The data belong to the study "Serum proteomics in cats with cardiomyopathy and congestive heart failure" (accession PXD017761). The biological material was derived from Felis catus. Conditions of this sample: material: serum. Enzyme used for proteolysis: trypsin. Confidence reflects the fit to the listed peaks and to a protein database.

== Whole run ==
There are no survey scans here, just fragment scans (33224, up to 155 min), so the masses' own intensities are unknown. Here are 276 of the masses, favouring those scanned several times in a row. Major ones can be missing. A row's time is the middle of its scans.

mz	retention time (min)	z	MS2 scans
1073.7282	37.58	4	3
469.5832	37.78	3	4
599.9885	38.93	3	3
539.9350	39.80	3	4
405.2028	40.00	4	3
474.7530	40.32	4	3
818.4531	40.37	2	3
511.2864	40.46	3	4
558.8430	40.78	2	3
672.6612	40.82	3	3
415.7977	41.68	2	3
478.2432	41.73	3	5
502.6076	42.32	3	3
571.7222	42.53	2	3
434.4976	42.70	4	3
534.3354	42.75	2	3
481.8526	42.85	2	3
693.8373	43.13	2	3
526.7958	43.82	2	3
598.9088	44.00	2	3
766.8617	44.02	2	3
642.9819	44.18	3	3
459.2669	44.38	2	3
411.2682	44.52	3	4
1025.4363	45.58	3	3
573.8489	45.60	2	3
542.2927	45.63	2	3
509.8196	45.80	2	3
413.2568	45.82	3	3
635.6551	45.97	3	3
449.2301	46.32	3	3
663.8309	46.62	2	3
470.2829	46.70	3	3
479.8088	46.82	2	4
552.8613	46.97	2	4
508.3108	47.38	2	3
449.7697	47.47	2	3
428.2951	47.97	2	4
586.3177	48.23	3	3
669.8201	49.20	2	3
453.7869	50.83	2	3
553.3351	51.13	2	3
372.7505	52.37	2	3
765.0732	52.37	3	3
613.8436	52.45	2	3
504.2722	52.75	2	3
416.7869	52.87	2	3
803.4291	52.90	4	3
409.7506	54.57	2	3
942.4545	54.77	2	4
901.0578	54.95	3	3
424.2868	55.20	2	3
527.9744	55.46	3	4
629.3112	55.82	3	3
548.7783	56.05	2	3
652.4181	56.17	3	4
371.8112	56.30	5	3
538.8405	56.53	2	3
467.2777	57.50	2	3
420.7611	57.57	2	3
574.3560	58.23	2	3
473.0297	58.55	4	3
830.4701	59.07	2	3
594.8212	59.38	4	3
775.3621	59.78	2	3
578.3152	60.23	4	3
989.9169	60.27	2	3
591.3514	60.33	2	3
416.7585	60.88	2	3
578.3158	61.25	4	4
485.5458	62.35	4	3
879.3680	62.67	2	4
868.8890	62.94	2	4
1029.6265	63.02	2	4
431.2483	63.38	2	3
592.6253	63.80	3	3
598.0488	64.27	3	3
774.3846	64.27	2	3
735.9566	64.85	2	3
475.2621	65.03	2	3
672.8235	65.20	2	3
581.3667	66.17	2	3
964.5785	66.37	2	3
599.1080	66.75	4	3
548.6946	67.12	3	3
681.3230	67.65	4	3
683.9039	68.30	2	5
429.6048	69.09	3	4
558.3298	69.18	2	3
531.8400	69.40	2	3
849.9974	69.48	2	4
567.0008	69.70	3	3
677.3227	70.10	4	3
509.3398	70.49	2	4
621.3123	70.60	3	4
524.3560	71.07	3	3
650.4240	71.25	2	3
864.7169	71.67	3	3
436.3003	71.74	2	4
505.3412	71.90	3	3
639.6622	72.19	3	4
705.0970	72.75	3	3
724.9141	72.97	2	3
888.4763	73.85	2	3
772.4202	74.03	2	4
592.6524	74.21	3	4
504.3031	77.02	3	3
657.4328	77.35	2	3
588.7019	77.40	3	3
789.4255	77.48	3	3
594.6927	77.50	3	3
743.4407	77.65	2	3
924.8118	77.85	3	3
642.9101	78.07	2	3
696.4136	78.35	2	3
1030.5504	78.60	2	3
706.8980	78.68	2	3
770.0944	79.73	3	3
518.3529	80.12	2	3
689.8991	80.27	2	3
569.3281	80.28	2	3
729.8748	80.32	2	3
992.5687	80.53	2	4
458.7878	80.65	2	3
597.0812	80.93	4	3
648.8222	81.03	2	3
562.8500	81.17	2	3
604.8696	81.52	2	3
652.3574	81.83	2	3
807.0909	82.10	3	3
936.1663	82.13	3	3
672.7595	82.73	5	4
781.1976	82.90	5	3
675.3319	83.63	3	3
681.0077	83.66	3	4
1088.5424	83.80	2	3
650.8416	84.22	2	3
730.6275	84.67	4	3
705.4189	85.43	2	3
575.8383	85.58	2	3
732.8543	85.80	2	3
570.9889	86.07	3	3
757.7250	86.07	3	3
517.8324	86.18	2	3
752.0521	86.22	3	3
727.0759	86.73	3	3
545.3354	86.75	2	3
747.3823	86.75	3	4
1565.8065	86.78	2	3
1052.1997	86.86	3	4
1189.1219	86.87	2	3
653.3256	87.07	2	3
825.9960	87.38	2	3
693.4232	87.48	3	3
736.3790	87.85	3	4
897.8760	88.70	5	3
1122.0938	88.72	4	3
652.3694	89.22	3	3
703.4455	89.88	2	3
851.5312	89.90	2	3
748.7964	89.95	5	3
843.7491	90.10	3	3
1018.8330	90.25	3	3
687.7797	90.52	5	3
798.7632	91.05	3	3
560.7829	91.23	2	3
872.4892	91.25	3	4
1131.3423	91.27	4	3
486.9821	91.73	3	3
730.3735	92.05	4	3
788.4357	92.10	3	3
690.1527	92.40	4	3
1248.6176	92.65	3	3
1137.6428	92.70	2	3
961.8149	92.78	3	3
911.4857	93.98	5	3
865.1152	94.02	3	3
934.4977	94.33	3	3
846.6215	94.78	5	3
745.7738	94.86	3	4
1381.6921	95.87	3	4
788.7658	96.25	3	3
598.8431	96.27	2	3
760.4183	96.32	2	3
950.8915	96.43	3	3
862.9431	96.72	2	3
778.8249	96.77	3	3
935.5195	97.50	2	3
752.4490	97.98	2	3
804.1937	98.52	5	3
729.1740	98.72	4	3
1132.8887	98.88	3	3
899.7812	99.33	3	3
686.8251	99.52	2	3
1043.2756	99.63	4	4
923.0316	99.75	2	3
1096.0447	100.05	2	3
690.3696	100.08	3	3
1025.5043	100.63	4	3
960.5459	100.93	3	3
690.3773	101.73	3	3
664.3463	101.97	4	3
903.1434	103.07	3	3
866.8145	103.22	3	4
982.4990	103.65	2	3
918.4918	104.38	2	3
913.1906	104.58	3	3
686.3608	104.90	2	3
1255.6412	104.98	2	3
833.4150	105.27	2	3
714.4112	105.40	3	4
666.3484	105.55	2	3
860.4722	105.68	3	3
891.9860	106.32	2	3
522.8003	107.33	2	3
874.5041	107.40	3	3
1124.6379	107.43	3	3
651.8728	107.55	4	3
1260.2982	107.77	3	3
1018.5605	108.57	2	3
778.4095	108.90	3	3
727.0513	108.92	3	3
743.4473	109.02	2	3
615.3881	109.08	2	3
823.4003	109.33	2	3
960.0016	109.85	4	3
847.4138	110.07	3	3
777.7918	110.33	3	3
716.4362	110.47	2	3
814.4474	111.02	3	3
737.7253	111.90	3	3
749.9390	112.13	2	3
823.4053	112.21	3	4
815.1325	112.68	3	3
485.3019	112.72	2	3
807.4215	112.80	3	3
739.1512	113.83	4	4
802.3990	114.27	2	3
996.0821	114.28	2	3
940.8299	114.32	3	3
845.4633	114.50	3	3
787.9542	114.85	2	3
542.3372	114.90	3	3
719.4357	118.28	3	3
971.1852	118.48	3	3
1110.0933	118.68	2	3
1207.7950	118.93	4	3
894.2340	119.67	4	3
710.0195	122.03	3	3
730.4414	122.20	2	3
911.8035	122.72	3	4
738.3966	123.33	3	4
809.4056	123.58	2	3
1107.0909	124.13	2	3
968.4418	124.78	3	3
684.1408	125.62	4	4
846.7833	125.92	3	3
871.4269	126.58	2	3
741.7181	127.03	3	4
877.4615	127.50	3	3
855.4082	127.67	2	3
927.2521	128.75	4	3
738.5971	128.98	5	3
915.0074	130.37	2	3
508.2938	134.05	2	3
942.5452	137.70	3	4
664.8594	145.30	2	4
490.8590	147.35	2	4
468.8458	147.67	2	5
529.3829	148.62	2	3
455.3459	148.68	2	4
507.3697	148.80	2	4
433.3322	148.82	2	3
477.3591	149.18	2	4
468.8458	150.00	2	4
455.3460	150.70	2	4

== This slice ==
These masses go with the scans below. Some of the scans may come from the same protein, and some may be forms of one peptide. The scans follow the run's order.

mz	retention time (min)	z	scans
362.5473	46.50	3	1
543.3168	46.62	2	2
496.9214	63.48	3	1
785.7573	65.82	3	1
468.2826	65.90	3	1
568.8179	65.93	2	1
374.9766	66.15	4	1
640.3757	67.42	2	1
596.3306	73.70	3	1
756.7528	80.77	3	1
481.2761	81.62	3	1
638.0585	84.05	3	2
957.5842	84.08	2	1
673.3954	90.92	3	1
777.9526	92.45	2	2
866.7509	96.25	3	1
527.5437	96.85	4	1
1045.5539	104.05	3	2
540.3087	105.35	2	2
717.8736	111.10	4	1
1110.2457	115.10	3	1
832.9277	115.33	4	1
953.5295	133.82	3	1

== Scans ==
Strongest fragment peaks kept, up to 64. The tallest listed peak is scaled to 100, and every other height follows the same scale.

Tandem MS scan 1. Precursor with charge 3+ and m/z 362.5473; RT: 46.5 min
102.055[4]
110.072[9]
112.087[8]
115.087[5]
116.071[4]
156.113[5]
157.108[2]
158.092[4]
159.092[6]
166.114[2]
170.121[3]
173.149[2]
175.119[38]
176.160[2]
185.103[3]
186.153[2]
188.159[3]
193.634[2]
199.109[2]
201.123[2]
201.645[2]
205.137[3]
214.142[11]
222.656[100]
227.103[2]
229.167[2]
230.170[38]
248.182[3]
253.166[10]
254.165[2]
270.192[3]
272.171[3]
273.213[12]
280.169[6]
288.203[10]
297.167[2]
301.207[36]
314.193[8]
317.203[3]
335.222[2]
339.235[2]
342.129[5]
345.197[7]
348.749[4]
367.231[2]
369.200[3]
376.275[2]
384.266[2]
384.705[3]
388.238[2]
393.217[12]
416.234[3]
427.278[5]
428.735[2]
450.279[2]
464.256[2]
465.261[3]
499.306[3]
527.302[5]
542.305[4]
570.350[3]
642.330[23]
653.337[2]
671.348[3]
Assignments: 175.119 y1, 166.114 y2²⁺, 222.656 y3²⁺, 280.169 y4²⁺, 393.217 y6²⁺, 301.207 b1, 527.302 b3, 642.330 b4, 157.108 y1-H2O, 158.092 y1-NH3, 314.193 y2-NH3, 427.278 y3-NH3, 214.142 y3-NH3²⁺, 542.305 y4-NH3, 671.348 y5-NH3, 384.705 y6-NH3²⁺, 273.213 a1, 499.306 a3, 199.109 int(PE-CO), 227.103 int(PE), 270.192 int(LR), 342.129 int(PED), 102.055 E immonium, 112.087 R-NH3 immonium, 230.170 intact tag
Candidate peptides:
1. [+229.1629]-APEDLRR: 0.99
Protein: C4a anaphylatoxin (A0ABI7YU38)

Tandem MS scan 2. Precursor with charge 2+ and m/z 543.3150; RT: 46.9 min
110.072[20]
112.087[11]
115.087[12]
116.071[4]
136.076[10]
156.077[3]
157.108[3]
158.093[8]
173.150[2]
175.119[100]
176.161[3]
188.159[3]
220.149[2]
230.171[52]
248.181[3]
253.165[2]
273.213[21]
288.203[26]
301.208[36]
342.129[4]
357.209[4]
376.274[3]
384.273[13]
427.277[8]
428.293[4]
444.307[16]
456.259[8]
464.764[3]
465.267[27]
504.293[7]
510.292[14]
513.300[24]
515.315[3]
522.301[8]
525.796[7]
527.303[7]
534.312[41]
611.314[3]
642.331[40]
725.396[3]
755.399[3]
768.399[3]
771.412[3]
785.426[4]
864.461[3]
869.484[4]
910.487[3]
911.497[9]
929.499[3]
The same neutral mass as scan 1, at another charge and at about the same time. Shared peaks include that scan's b1, b3, b4 and y1.
Assignments: 175.119 y1, 444.307 y3, 785.426 y6, 301.208 b1, 527.303 b3, 642.331 b4, 456.259 b6²⁺, 157.108 y1-H2O, 158.093 y1-NH3, 427.277 y3-NH3, 768.399 y6-NH3, 273.213 a1, 534.312 precursor-H2O²⁺, 342.129 int(PED), 611.314 int(PEDLR), 112.087 R-NH3 immonium, 230.171 intact tag
Candidate peptides:
1. [+229.1629]-APEDLRR: 0.90
Protein: C4a anaphylatoxin (A0ABI7YU38)

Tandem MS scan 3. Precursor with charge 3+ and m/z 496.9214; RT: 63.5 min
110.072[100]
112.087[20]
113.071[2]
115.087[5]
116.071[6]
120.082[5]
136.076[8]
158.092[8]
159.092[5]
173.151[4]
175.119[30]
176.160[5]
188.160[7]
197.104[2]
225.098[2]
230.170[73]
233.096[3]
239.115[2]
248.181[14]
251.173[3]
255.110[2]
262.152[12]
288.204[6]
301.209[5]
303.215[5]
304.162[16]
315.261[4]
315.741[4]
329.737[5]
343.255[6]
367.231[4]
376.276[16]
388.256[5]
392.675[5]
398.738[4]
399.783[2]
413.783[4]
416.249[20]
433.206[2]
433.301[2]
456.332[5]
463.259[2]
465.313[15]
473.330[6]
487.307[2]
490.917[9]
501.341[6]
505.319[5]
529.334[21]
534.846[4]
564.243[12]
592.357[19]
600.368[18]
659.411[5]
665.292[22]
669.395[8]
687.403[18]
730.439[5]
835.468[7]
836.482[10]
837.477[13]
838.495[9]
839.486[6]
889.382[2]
Assignments: 175.119 y1, 304.162 y2, 433.206 y3, 564.243 y4, 665.292 y5, 889.382 y7, 416.249 b1, 529.334 b2, 600.368 b3, 687.403 b4, 463.259 b6²⁺, 158.092 y1-NH3, 392.675 y6-H2O²⁺, 669.395 b4-H2O, 388.256 a1, 501.341 a2, 659.411 a4, 490.917 precursor-H2O³⁺, 197.104 int(SH-CO), 225.098 int(SH), 233.096 int(TM), 239.115 int(HT), 110.072 H immonium, 112.087 R-NH3 immonium, 159.092 W immonium, 230.170 intact tag
Candidate peptides:
1. [+229.1629]-WIASHTMEER: 0.99
Protein: C4a anaphylatoxin (A0ABI7YU38)

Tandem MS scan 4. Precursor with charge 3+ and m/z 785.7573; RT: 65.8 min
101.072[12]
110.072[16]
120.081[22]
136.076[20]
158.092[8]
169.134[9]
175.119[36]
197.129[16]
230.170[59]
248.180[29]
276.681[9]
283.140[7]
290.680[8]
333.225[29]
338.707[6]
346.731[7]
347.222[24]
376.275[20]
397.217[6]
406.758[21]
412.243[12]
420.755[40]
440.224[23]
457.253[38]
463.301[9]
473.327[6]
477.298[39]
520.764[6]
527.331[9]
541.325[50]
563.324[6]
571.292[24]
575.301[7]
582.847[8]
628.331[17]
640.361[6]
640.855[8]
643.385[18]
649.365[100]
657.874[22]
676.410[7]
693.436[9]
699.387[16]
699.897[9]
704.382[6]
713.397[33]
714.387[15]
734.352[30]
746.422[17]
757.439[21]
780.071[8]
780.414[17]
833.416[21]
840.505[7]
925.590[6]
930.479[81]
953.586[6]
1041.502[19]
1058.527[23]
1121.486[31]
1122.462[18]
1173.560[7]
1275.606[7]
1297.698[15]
Assignments: 175.119 y1, 457.253 y4, 571.292 y5, 734.352 y6, 833.416 y7, 930.479 y8, 1058.527 y9, 1173.560 y10, 290.680 b3²⁺, 693.436 b4, 347.222 b4²⁺, 840.505 b5, 420.755 b5²⁺, 953.586 b6, 477.298 b6²⁺, 541.325 b7²⁺, 649.365 b9²⁺, 713.397 b10²⁺, 158.092 y1-NH3, 440.224 y4-NH3, 1041.502 y9-NH3, 563.324 b3-NH3, 676.410 b4-NH3, 338.707 b4-NH3²⁺, 412.243 b5-NH3²⁺, 582.847 b8-H2O²⁺, 640.361 b9-H2O²⁺, 640.855 b9-NH3²⁺, 704.382 b10-H2O²⁺, 925.590 a6, 780.071 precursor-NH3³⁺, 169.134 int(PV-CO), 197.129 int(PV), 283.140 int(PGQ), 101.072 Q immonium, 110.072 H immonium, 120.081 F immonium, 136.076 Y immonium, 230.170 intact tag
Candidate peptides:
1. [+229.1629]-RGHLFLQTDQPVYNPGQR: 0.99
Protein: C4a anaphylatoxin (A0ABI7YU38)

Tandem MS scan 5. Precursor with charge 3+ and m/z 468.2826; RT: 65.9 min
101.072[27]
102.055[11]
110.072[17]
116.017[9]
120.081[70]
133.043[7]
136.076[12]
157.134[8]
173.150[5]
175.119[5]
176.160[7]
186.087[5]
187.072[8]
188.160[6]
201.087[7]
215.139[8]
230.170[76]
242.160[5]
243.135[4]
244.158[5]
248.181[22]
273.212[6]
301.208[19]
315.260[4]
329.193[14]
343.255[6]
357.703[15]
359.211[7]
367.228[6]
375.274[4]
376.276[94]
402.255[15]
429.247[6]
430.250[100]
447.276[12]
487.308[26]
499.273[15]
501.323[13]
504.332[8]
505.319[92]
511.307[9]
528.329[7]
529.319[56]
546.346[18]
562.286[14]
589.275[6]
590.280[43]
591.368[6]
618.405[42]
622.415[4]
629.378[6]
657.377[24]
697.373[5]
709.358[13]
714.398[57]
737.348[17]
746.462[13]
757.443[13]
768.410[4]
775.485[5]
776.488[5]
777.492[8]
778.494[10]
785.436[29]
Assignments: 376.276 y1, 505.319 y2, 618.405 y3, 746.462 y5, 301.208 b1, 430.250 b2, 529.319 b3, 657.377 b4, 714.398 b5, 785.436 b6, 487.308 y2-H2O, 244.158 y2-H2O²⁺, 429.247 y6-NH3²⁺, 511.307 b3-H2O, 697.373 b5-NH3, 768.410 b6-NH3, 273.212 a1, 402.255 a2, 501.323 a3, 629.378 a4, 757.443 a6, 186.087 int(QG), 215.139 int(LE-CO), 243.135 int(LE), 101.072 Q immonium, 102.055 E immonium, 230.170 intact tag
Candidate peptides:
1. [+229.1629]-AEVQGALEK[+229.1629]: 0.99
Protein: C4a anaphylatoxin (A0ABI7YU38)

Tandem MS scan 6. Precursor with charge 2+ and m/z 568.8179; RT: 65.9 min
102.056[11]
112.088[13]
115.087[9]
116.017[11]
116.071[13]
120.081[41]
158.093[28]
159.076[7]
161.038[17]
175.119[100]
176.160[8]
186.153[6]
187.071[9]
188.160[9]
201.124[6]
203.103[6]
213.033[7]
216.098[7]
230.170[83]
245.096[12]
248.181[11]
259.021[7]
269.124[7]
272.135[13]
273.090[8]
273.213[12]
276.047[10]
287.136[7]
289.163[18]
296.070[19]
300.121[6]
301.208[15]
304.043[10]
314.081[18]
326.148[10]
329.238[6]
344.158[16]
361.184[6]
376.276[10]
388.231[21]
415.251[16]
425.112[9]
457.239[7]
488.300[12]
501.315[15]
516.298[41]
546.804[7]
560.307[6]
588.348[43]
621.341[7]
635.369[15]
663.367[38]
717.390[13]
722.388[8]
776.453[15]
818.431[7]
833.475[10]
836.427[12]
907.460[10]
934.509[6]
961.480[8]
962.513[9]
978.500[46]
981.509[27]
Assignments: 175.119 y1, 361.184 y3, 621.341 y5, 722.388 y6, 836.427 y7, 301.208 b1, 415.251 b2, 516.298 b3, 663.367 b4, 776.453 b5, 833.475 b6, 962.513 b7, 158.093 y1-NH3, 287.136 y2-NH3, 344.158 y3-NH3, 457.239 y4-NH3, 273.213 a1, 488.300 a3, 635.369 a4, 560.307 precursor-NH3²⁺, 159.076 int(GE-CO), 187.071 int(GE), 216.098 int(NT), 102.056 E immonium, 112.088 R-NH3 immonium, 120.081 F immonium, 230.170 intact tag
Candidate peptides:
1. [+229.1629]-ANTFLGER: 0.99
Protein: C4a anaphylatoxin (A0ABI7YU38)

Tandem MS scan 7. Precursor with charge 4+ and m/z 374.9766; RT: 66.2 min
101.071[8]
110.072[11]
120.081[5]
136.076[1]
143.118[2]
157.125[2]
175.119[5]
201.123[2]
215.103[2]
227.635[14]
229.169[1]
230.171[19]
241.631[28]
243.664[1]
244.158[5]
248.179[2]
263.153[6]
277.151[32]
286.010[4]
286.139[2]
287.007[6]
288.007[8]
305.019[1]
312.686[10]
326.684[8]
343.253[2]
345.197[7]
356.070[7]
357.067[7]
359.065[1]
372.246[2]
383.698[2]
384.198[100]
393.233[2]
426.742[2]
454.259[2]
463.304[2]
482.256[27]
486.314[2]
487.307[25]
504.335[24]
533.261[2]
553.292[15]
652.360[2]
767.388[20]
Assignments: 504.335 y2, 345.197 b1, 482.256 b2, 241.631 b2²⁺, 553.292 b3, 277.151 b3²⁺, 652.360 b4, 326.684 b4²⁺, 767.388 b5, 384.198 b5²⁺, 487.307 y2-NH3, 244.158 y2-NH3²⁺, 454.259 a2, 215.103 int(VD), 286.139 int(AVD), 101.071 Q immonium, 110.072 H immonium, 230.171 intact tag
Candidate peptides:
1. [+229.1629]-DHAVDLIQK[+229.1629]: 0.99
Protein: C4a anaphylatoxin (A0ABI7YU38)

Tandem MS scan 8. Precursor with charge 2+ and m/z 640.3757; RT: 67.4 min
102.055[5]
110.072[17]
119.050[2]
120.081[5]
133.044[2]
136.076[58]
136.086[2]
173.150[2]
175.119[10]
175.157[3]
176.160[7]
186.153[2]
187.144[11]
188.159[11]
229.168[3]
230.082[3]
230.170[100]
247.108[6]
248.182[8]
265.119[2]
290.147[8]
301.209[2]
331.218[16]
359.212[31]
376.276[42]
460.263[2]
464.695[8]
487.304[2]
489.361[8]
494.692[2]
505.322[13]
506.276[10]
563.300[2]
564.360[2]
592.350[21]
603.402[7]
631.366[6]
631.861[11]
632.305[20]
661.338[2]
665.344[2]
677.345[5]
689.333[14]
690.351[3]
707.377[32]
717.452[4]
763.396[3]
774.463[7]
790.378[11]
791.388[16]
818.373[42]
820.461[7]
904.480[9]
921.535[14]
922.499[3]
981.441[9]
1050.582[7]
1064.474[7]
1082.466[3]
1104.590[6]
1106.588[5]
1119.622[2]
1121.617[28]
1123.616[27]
Assignments: 376.276 y1, 489.361 y2, 603.402 y3, 717.452 y4, 774.463 y5, 921.535 y6, 359.212 b1, 506.276 b2, 563.300 b3, 677.345 b4, 791.388 b5, 904.480 b6, 331.218 a1, 763.396 a5, 631.366 precursor-H2O²⁺, 631.861 precursor-NH3²⁺, 102.055 E immonium, 120.081 F immonium, 230.170 intact tag
Candidate peptides:
1. [+229.1629]-EFGNNLK[+229.1629]: 0.99
Protein: Apolipoprotein C-I (APOC1, P0DM82)

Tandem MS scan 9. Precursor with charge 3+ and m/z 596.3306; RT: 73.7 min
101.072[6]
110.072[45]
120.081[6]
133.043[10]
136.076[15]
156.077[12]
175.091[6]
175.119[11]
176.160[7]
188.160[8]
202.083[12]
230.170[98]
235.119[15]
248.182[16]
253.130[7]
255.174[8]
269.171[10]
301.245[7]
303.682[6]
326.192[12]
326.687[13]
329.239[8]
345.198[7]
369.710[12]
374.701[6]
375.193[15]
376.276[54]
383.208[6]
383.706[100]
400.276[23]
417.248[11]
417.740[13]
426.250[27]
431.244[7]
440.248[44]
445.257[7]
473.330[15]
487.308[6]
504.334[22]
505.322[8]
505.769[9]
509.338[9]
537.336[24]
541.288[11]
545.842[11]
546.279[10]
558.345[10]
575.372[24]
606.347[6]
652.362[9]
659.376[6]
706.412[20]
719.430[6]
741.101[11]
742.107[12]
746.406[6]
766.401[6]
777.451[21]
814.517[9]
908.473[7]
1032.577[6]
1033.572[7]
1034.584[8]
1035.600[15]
Assignments: 376.276 y1, 504.334 y2, 575.372 y3, 706.412 y4, 777.451 y5, 329.239 b1, 400.276 b2, 537.336 b3, 269.171 b3²⁺, 652.362 b4, 326.687 b4²⁺, 766.401 b5, 383.706 b5²⁺, 440.248 b6²⁺, 505.769 b7²⁺, 541.288 b8²⁺, 487.308 y2-NH3, 558.345 y3-NH3, 345.198 y4-NH3²⁺, 374.701 b5-H2O²⁺, 375.193 b5-NH3²⁺, 431.244 b6-H2O²⁺, 301.245 a1, 509.338 a3, 101.072 Q immonium, 110.072 H immonium, 230.170 intact tag
Candidate peptides:
1. [+229.1629]-VAHN[+0.9840]NLMAMAQK[+229.1629]: 0.90
2. [+229.1629]-VAHNN[+0.9840]LMAMAQK[+229.1629]: 0.05
Protein: C4a anaphylatoxin (A0ABI7YU38)

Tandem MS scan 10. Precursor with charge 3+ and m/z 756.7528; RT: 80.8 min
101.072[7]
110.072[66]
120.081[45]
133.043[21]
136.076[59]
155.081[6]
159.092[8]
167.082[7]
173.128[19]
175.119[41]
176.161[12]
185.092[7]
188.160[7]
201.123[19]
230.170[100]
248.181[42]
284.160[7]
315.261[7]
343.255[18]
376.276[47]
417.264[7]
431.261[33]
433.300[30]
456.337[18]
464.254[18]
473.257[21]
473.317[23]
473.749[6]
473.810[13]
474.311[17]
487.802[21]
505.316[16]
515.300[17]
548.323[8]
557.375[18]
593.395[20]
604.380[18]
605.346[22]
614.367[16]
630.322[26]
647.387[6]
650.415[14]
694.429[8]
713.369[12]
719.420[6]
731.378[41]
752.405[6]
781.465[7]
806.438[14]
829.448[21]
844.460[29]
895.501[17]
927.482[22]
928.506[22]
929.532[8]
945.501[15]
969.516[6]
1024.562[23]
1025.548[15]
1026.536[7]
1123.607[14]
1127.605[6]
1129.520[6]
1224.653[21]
Assignments: 175.119 y1, 557.375 y5, 694.429 y6, 781.465 y7, 895.501 y8, 1024.562 y9, 1123.607 y10, 1224.653 y11, 515.300 b3, 630.322 b4, 731.378 b5, 844.460 b6, 945.501 b7, 713.369 b5-H2O, 927.482 b7-H2O, 1127.605 b9-H2O, 110.072 H immonium, 230.170 intact tag
Candidate peptides:
1. [+229.1629]-PSTDTLTVTVENSHGLLVR: 0.99
Protein: C4a anaphylatoxin (A0ABI7YU38)

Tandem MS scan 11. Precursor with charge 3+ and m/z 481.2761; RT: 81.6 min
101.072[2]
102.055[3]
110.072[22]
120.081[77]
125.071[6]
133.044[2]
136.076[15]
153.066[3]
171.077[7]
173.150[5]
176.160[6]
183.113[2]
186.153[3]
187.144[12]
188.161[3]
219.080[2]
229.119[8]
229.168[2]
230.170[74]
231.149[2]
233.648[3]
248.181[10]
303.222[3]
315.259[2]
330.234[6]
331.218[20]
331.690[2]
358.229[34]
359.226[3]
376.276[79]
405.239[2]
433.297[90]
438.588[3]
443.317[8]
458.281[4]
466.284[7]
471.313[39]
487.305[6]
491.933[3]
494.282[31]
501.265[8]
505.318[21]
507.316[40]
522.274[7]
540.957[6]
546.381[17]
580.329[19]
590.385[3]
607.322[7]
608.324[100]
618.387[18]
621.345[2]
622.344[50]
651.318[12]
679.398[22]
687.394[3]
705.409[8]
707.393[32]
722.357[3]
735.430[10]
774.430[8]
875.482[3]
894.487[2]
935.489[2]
Assignments: 376.276 y1, 507.316 y2, 622.344 y3, 735.430 y4, 331.218 b1, 494.282 b2, 608.324 b3, 707.393 b4, 303.222 a1, 466.284 a2, 580.329 a3, 679.398 a4, 229.119 int(LD), 136.076 Y immonium, 230.170 intact tag
Candidate peptides:
1. [+229.1629]-TYNVLDMK[+229.1629]: 0.99
Protein: C4a anaphylatoxin (A0ABI7YU38)

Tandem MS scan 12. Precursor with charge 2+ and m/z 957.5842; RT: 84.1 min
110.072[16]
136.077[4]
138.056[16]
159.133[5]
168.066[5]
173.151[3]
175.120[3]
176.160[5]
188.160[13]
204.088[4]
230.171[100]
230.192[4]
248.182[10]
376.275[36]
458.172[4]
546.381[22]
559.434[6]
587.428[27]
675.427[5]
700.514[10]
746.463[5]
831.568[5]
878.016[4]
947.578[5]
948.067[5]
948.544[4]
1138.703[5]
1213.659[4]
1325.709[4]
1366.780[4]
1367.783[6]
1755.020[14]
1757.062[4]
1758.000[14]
Assignments: 376.275 y1, 546.381 y3, 675.427 y4, 746.463 y5, 587.428 b1, 700.514 b2, 1366.780 b8, 559.434 a1, 947.578 precursor-H2O²⁺, 948.067 precursor-NH3²⁺, 230.171 intact tag, 1367.783 b8 iso1
Candidate peptides:
1. [+229.1629]-K[+229.1629]LMTSFAEGLK[+229.1629] picked at isotope +2: 0.99
Protein: Apolipoprotein C-I (APOC1, P0DM82)

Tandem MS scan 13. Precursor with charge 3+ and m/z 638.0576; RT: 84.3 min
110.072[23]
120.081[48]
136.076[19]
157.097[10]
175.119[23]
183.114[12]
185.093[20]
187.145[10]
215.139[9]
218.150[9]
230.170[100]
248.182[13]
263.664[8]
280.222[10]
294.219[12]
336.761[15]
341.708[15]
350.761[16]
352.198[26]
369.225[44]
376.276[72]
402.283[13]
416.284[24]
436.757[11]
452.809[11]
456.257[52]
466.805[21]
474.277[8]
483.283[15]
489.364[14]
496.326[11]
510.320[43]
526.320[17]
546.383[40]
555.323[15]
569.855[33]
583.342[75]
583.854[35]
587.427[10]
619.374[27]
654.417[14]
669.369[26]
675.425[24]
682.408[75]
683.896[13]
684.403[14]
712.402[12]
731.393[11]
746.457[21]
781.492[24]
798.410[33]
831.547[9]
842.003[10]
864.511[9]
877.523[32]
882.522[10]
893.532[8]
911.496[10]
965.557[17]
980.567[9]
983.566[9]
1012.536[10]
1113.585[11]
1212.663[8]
Assignments: 376.276 y1, 489.364 y2, 546.383 y3, 675.425 y4, 746.457 y5, 893.532 y6, 980.567 y7, 1212.663 y9, 587.427 b1, 294.219 b1²⁺, 350.761 b2²⁺, 831.547 b3, 416.284 b3²⁺, 466.805 b4²⁺, 510.320 b5²⁺, 583.854 b6²⁺, 619.374 b7²⁺, 683.896 b8²⁺, 712.402 b9²⁺, 120.081 F immonium, 230.170 intact tag, 684.403 b8²⁺ iso1
Candidate peptides:
1. [+229.1629]-K[+229.1629]LMTSFAEGLK[+229.1629]: 0.99
Protein: Apolipoprotein C-I (APOC1, P0DM82)

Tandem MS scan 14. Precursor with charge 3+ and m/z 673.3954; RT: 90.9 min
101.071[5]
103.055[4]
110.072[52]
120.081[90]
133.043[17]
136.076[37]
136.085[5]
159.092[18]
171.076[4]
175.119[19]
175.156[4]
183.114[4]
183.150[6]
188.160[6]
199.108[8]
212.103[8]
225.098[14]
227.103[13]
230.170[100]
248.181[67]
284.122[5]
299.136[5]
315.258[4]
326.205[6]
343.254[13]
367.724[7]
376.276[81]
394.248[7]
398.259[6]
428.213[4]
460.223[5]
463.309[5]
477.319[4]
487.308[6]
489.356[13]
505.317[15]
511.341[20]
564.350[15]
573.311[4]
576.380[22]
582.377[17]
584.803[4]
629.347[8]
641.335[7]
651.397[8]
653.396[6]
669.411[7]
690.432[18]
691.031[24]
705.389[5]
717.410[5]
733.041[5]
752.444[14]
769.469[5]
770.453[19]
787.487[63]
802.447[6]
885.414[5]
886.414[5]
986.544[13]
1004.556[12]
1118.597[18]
Assignments: 376.276 y1, 489.356 y2, 690.432 y4, 787.487 y5, 394.248 y5²⁺, 398.259 b2, 511.341 b3, 582.377 b4, 669.411 b5, 770.453 b6, 1004.556 b8, 1118.597 b9, 769.469 y5-H2O, 802.447 y13-NH3²⁺, 651.397 b5-H2O, 752.444 b6-H2O, 986.544 b8-H2O, 212.103 int(PN), 299.136 int(PNS), 120.081 F immonium, 230.170 intact tag
Candidate peptides:
1. [+229.1629]-PAIASTFSNIPNSLK[+229.1629]: 0.99
Protein: Apolipoprotein C-I (APOC1, P0DM82)

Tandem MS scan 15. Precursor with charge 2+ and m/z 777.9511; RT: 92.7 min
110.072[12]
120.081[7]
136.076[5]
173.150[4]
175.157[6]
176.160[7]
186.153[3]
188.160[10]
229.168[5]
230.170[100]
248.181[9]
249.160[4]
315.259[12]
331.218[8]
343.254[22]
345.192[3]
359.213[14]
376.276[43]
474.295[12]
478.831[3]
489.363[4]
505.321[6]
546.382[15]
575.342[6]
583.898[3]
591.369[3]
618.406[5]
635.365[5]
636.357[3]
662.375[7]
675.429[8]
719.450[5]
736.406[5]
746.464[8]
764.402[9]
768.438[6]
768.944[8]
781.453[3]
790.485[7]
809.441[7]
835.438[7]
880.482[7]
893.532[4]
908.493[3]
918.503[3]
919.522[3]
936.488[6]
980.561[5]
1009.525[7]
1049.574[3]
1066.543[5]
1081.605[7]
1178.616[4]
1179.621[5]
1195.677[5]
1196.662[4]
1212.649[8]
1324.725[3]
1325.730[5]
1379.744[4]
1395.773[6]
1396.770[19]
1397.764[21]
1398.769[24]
Against scan 13, this peptide measures about 357.26 Da lighter. Recurring here: scan 13's y1, y2, y3, y4, y5, y6, y7 and y9. Shifted by that mass: that scan's b3 to 474.295 (b2 here).
Assignments: 376.276 y1, 489.363 y2, 546.382 y3, 675.429 y4, 746.464 y5, 893.532 y6, 980.561 y7, 1081.605 y8, 1212.649 y9, 343.254 b1, 474.295 b2, 575.342 b3, 662.375 b4, 809.441 b5, 880.482 b6, 1009.525 b7, 1066.543 b8, 1179.621 b9, 315.259 a1, 781.453 a5, 768.944 precursor-H2O²⁺, 120.081 F immonium, 230.170 intact tag
Candidate peptides:
1. [+229.1629]-LMTSFAEGLK[+229.1629]: 0.99
Protein: Apolipoprotein C-I (APOC1, P0DM82)

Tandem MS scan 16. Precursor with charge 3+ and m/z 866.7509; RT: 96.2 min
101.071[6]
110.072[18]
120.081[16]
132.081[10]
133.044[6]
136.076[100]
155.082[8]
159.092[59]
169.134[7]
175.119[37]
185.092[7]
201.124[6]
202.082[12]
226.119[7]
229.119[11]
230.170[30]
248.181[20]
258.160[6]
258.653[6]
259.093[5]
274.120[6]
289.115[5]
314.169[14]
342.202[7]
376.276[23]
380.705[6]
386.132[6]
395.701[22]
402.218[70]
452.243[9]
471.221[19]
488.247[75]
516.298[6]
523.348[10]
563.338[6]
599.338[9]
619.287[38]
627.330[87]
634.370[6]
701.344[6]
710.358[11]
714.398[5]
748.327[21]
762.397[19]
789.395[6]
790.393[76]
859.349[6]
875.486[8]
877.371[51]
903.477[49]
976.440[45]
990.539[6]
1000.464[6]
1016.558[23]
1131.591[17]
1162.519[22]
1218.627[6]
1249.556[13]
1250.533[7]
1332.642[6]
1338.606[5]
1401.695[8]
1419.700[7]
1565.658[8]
Assignments: 175.119 y1, 488.247 y4, 619.287 y5, 748.327 y6, 877.371 y7, 976.440 y8, 402.218 b2, 627.330 b4, 790.393 b5, 903.477 b6, 1016.558 b7, 1131.591 b8, 1218.627 b9, 1419.700 b11, 471.221 y4-NH3, 1401.695 b11-H2O, 599.338 a4, 762.397 a5, 875.486 a6, 185.092 int(PS), 201.124 int(LD-CO), 202.082 int(SN), 226.119 int(PQ), 229.119 int(LD), 259.093 int(EE), 289.115 int(SNS), 342.202 int(LLD), 101.071 Q immonium, 136.076 Y immonium, 159.092 W immonium, 230.170 intact tag
Candidate peptides:
1. [+229.1629]-GDPQYLLDSNSW[+15.9949]VEEMPSER picked at isotope +1: 0.90
Protein: C4a anaphylatoxin (A0ABI7YU38)

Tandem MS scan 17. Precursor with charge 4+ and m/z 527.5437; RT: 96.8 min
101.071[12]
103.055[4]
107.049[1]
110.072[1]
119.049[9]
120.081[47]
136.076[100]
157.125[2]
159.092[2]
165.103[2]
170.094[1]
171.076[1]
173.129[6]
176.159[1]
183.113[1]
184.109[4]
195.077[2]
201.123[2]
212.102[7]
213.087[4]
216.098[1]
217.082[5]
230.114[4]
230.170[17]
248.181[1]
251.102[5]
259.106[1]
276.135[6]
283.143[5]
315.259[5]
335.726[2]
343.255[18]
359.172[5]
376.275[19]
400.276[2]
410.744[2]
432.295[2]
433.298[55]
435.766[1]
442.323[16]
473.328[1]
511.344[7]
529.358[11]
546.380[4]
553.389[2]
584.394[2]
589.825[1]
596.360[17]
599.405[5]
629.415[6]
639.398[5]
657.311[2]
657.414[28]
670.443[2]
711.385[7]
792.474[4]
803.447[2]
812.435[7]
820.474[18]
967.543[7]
Assignments: 376.275 y1, 433.298 y2, 596.360 y3, 711.385 y4, 812.435 y5, 343.255 b1, 442.323 b2, 529.358 b3, 657.414 b4, 820.474 b5, 967.543 b6, 511.344 b3-H2O, 639.398 b4-H2O, 803.447 b5-NH3, 315.259 a1, 629.415 a4, 173.129 int(TV-CO), 183.113 int(TV-H2O), 201.123 int(TV), 212.102 int(QT-H2O), 216.098 int(SQ), 217.082 int(TD), 230.114 int(QT), 276.135 int(FQ), 101.071 Q immonium, 120.081 F immonium, 136.076 Y immonium, 230.170 intact tag
Candidate peptides:
1. [+229.1629]-LVSQYFQTVTDYGK[+229.1629]: 0.99
Protein: Apolipoprotein A-II (APOA2, A0ABI7XX38)

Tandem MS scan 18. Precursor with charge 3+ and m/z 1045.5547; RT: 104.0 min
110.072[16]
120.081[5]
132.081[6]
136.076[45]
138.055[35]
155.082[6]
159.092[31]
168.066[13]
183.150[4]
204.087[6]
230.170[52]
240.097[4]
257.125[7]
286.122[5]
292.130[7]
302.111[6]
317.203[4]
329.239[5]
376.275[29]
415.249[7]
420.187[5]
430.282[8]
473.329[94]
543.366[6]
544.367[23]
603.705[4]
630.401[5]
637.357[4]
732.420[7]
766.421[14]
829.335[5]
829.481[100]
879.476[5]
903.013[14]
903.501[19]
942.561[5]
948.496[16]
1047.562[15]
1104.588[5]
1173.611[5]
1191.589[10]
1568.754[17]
Assignments: 376.275 y1, 473.329 y2, 544.367 y3, 732.420 y5, 829.481 y6, 415.249 y6²⁺, 942.561 y7, 329.239 b1, 430.282 b2, 543.366 b3, 630.401 b4, 948.496 b7, 155.082 int(PG), 257.125 int(QQ), 286.122 int(PGM), 292.130 int(YQ), 420.187 int(YQQ), 136.076 Y immonium, 159.092 W immonium, 230.170 intact tag
Candidate peptides:
1. [+229.1629]-VTISC[+57.0215]TGISTYVGW[+15.9949]YQQIPGMAPK[+229.1629] picked at isotope +3: 0.90
Protein: Ig lambda variable (A0A291NH95)

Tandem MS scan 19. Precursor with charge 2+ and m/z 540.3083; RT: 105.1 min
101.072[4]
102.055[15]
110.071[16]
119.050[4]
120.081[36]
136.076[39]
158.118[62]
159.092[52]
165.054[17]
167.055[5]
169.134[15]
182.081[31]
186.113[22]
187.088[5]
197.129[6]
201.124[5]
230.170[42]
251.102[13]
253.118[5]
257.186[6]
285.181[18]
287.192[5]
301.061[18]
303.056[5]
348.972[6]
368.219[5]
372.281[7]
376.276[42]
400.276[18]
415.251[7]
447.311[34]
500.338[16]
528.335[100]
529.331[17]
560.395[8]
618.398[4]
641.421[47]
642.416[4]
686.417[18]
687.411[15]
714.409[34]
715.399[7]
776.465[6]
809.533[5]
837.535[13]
Assignments: 182.081 y1, 253.118 y2, 287.192 b1, 400.276 b2, 528.335 b3, 714.409 b4, 372.281 a2, 500.338 a3, 686.417 a4, 101.072 Q immonium, 136.076 Y immonium, 159.092 W immonium, 230.170 intact tag
Candidate peptides:
1. [+229.1629]-GLQWLAY: 0.98
Protein: IgH variable region (A0A291NGT6)

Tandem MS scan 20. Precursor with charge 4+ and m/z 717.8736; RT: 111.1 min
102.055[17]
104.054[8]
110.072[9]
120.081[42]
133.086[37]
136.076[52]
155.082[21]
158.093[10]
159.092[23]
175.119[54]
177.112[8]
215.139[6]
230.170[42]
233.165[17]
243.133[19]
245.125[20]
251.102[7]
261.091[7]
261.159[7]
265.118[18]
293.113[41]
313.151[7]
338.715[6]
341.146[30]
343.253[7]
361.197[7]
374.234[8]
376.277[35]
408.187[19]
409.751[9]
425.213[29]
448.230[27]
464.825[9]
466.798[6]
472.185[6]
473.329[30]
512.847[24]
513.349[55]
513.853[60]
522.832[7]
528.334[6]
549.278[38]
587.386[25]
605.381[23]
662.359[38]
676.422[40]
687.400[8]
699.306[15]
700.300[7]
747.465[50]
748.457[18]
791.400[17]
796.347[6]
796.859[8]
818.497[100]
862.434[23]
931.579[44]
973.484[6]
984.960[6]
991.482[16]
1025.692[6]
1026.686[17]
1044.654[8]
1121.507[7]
Assignments: 175.119 y1, 361.197 y2, 448.230 y3, 549.278 y4, 662.359 y5, 791.400 y6, 862.434 y7, 991.482 y8, 343.253 b1, 605.381 b3, 676.422 b4, 747.465 b5, 818.497 b6, 931.579 b7, 1044.654 b8, 158.093 y1-NH3, 973.484 y8-H2O, 215.139 int(LT), 243.133 int(IE), 261.091 int(EM), 102.055 E immonium, 104.054 M immonium, 136.076 Y immonium, 159.092 W immonium, 230.170 intact tag
Candidate peptides:
1. [+229.1629]-LYVAAAIIESP[+15.9949]GGEMEEAELTSWR picked at isotope +1: 0.45
2. [+229.1629]-LYVAAAIIESPGGEM[+15.9949]EEAELTSWR picked at isotope +1: 0.40
Protein: C4a anaphylatoxin (A0ABI7YU38)

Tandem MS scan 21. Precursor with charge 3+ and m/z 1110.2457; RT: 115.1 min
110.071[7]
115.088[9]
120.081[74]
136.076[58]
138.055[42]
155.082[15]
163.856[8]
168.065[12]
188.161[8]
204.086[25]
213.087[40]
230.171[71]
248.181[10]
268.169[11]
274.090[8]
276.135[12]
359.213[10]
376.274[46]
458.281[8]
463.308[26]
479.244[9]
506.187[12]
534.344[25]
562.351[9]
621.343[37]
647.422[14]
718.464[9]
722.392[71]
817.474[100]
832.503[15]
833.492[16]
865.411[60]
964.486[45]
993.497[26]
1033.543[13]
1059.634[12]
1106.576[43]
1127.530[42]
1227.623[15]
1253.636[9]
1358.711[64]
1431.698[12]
Assignments: 376.274 y1, 562.351 y2, 817.474 y5, 1033.543 y7, 1358.711 y10, 359.213 b1, 458.281 b2, 621.343 b3, 722.392 b4, 993.497 b7, 1106.576 b8, 155.082 int(PG), 213.087 int(PD), 276.135 int(FQ), 506.187 int(FQDD), 120.081 F immonium, 136.076 Y immonium, 230.171 intact tag
Candidate peptides:
1. [+229.1629]-EVYTPSSLFQDDFVIPDISEPGTWK[+229.1629]: 0.90
Protein: C4a anaphylatoxin (A0ABI7YU38)

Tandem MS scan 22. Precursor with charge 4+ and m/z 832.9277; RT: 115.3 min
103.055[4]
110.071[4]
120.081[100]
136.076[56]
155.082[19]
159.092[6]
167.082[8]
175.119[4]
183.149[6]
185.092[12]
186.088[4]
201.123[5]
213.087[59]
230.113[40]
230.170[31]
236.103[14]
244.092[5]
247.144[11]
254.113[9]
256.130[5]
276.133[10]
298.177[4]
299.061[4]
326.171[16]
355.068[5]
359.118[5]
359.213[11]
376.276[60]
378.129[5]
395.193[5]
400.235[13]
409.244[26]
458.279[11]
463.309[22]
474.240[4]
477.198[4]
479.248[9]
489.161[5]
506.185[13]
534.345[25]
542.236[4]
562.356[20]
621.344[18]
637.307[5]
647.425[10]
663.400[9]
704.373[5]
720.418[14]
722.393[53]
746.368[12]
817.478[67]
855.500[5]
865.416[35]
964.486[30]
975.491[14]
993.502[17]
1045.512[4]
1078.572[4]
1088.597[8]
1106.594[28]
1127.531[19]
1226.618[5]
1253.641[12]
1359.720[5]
Same neutral mass as scan 21, at another charge and at about the same time. The peaks in common include that scan's b2, b3, b4, b7, b8, y1, y2 and y5.
Assignments: 376.276 y1, 562.356 y2, 663.400 y3, 720.418 y4, 817.478 y5, 409.244 y5²⁺, 359.213 b1, 458.279 b2, 621.344 b3, 722.393 b4, 993.502 b7, 1106.594 b8, 400.235 y5-H2O²⁺, 975.491 b7-H2O, 155.082 int(PG), 167.082 int(PS-H2O), 185.092 int(PS), 201.123 int(SL), 213.087 int(PD), 244.092 int(QD), 247.144 int(FV), 256.130 int(PGT), 276.133 int(FQ), 326.171 int(IPD), 359.118 int(QDD), 378.129 int(DDF), 477.198 int(DDFV), 506.185 int(FQDD), 120.081 F immonium, 136.076 Y immonium, 159.092 W immonium, 230.170 intact tag
Candidate peptides:
1. [+229.1629]-EVYTPSSLFQDDFVIPDISEPGTWK[+229.1629]: 0.90
Protein: C4a anaphylatoxin (A0ABI7YU38)

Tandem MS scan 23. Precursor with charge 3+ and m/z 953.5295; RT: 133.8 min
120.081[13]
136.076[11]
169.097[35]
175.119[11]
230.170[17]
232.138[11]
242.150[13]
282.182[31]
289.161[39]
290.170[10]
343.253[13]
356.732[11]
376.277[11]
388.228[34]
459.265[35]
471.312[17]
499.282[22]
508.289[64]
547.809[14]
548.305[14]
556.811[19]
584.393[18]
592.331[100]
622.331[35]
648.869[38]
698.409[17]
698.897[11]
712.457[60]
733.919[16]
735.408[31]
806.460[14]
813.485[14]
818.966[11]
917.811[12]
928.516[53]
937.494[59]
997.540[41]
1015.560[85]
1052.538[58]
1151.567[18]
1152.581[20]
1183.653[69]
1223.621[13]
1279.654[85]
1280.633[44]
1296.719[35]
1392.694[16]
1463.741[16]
Assignments: 175.119 y1, 232.138 y2, 289.161 y3, 388.228 y4, 459.265 y5, 622.331 y6, 735.408 y7, 806.460 y8, 937.494 y9, 1052.538 y10, 1151.567 y11, 1279.654 y13, 1463.741 y15, 343.253 b1, 471.312 b2, 584.393 b3, 712.457 b4, 928.516 b6, 1015.560 b7, 1183.653 b9, 1296.719 b10, 997.540 b7-H2O, 169.097 int(PA), 242.150 int(QL), 282.182 int(PAL), 136.076 Y immonium, 230.170 intact tag
Candidate peptides:
1. [+229.1629]-LQLQTDSPALVALGAVDMALYAVGGR: 0.99
Protein: C4a anaphylatoxin (A0ABI7YU38)

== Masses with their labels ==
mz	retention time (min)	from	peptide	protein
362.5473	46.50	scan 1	[+229.1629]-APEDLRR	C4a anaphylatoxin (A0ABI7YU38)
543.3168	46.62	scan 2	[+229.1629]-APEDLRR	C4a anaphylatoxin (A0ABI7YU38)
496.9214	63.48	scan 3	[+229.1629]-WIASHTMEER	C4a anaphylatoxin (A0ABI7YU38)
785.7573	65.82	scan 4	[+229.1629]-RGHLFLQTDQPVYNPGQR	C4a anaphylatoxin (A0ABI7YU38)
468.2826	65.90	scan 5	[+229.1629]-AEVQGALEK[+229.1629]	C4a anaphylatoxin (A0ABI7YU38)
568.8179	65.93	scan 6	[+229.1629]-ANTFLGER	C4a anaphylatoxin (A0ABI7YU38)
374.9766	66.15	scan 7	[+229.1629]-DHAVDLIQK[+229.1629]	C4a anaphylatoxin (A0ABI7YU38)
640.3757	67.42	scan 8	[+229.1629]-EFGNNLK[+229.1629]	APOC1
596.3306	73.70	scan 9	[+229.1629]-VAHN[+0.9840]NLMAMAQK[+229.1629] (site uncertain)	C4a anaphylatoxin (A0ABI7YU38)
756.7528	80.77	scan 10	[+229.1629]-PSTDTLTVTVENSHGLLVR	C4a anaphylatoxin (A0ABI7YU38)
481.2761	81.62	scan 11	[+229.1629]-TYNVLDMK[+229.1629]	C4a anaphylatoxin (A0ABI7YU38)
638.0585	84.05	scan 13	[+229.1629]-K[+229.1629]LMTSFAEGLK[+229.1629]	APOC1
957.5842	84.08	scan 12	[+229.1629]-K[+229.1629]LMTSFAEGLK[+229.1629] picked at isotope +2	APOC1
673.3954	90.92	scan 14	[+229.1629]-PAIASTFSNIPNSLK[+229.1629]	APOC1
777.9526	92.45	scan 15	[+229.1629]-LMTSFAEGLK[+229.1629]	APOC1
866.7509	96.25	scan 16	[+229.1629]-GDPQYLLDSNSW[+15.9949]VEEMPSER picked at isotope +1	C4a anaphylatoxin (A0ABI7YU38)
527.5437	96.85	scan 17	[+229.1629]-LVSQYFQTVTDYGK[+229.1629]	APOA2
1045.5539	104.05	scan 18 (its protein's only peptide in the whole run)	[+229.1629]-VTISC[+57.0215]TGISTYVGW[+15.9949]YQQIPGMAPK[+229.1629] picked at isotope +3	Ig lambda variable (A0A291NH95) (rests on one peptide)
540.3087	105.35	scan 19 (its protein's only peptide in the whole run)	[+229.1629]-GLQWLAY	IgH variable region (A0A291NGT6) (rests on one peptide)
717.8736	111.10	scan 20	[+229.1629]-LYVAAAIIESP[+15.9949]GGEMEEAELTSWR picked at isotope +1 (site uncertain)	C4a anaphylatoxin (A0ABI7YU38)
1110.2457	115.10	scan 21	[+229.1629]-EVYTPSSLFQDDFVIPDISEPGTWK[+229.1629]	C4a anaphylatoxin (A0ABI7YU38)
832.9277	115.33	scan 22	[+229.1629]-EVYTPSSLFQDDFVIPDISEPGTWK[+229.1629]	C4a anaphylatoxin (A0ABI7YU38)
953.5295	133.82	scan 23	[+229.1629]-LQLQTDSPALVALGAVDMALYAVGGR	C4a anaphylatoxin (A0ABI7YU38)

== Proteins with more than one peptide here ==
- Scans 1, 2, 3, 4, 5, 6, 7, 9, 10, 11, 16, 20, 21, 22 and 23: 13 peptides of C4a anaphylatoxin (A0ABI7YU38). These scans cover residues 243-260, 274-292, 295-319, 422-430, 443-466, 693-718, 1147-1155, 1279-1286, 1309-1327, 1420-1429, 1487-1494 and 1801-1820 of its 1848 residues.
- Scans 8, 12, 13, 14 and 15: 4 peptides of Apolipoprotein C-I (APOC1, P0DM82). These scans cover residues 28-49 and 61-71 of its 78 residues.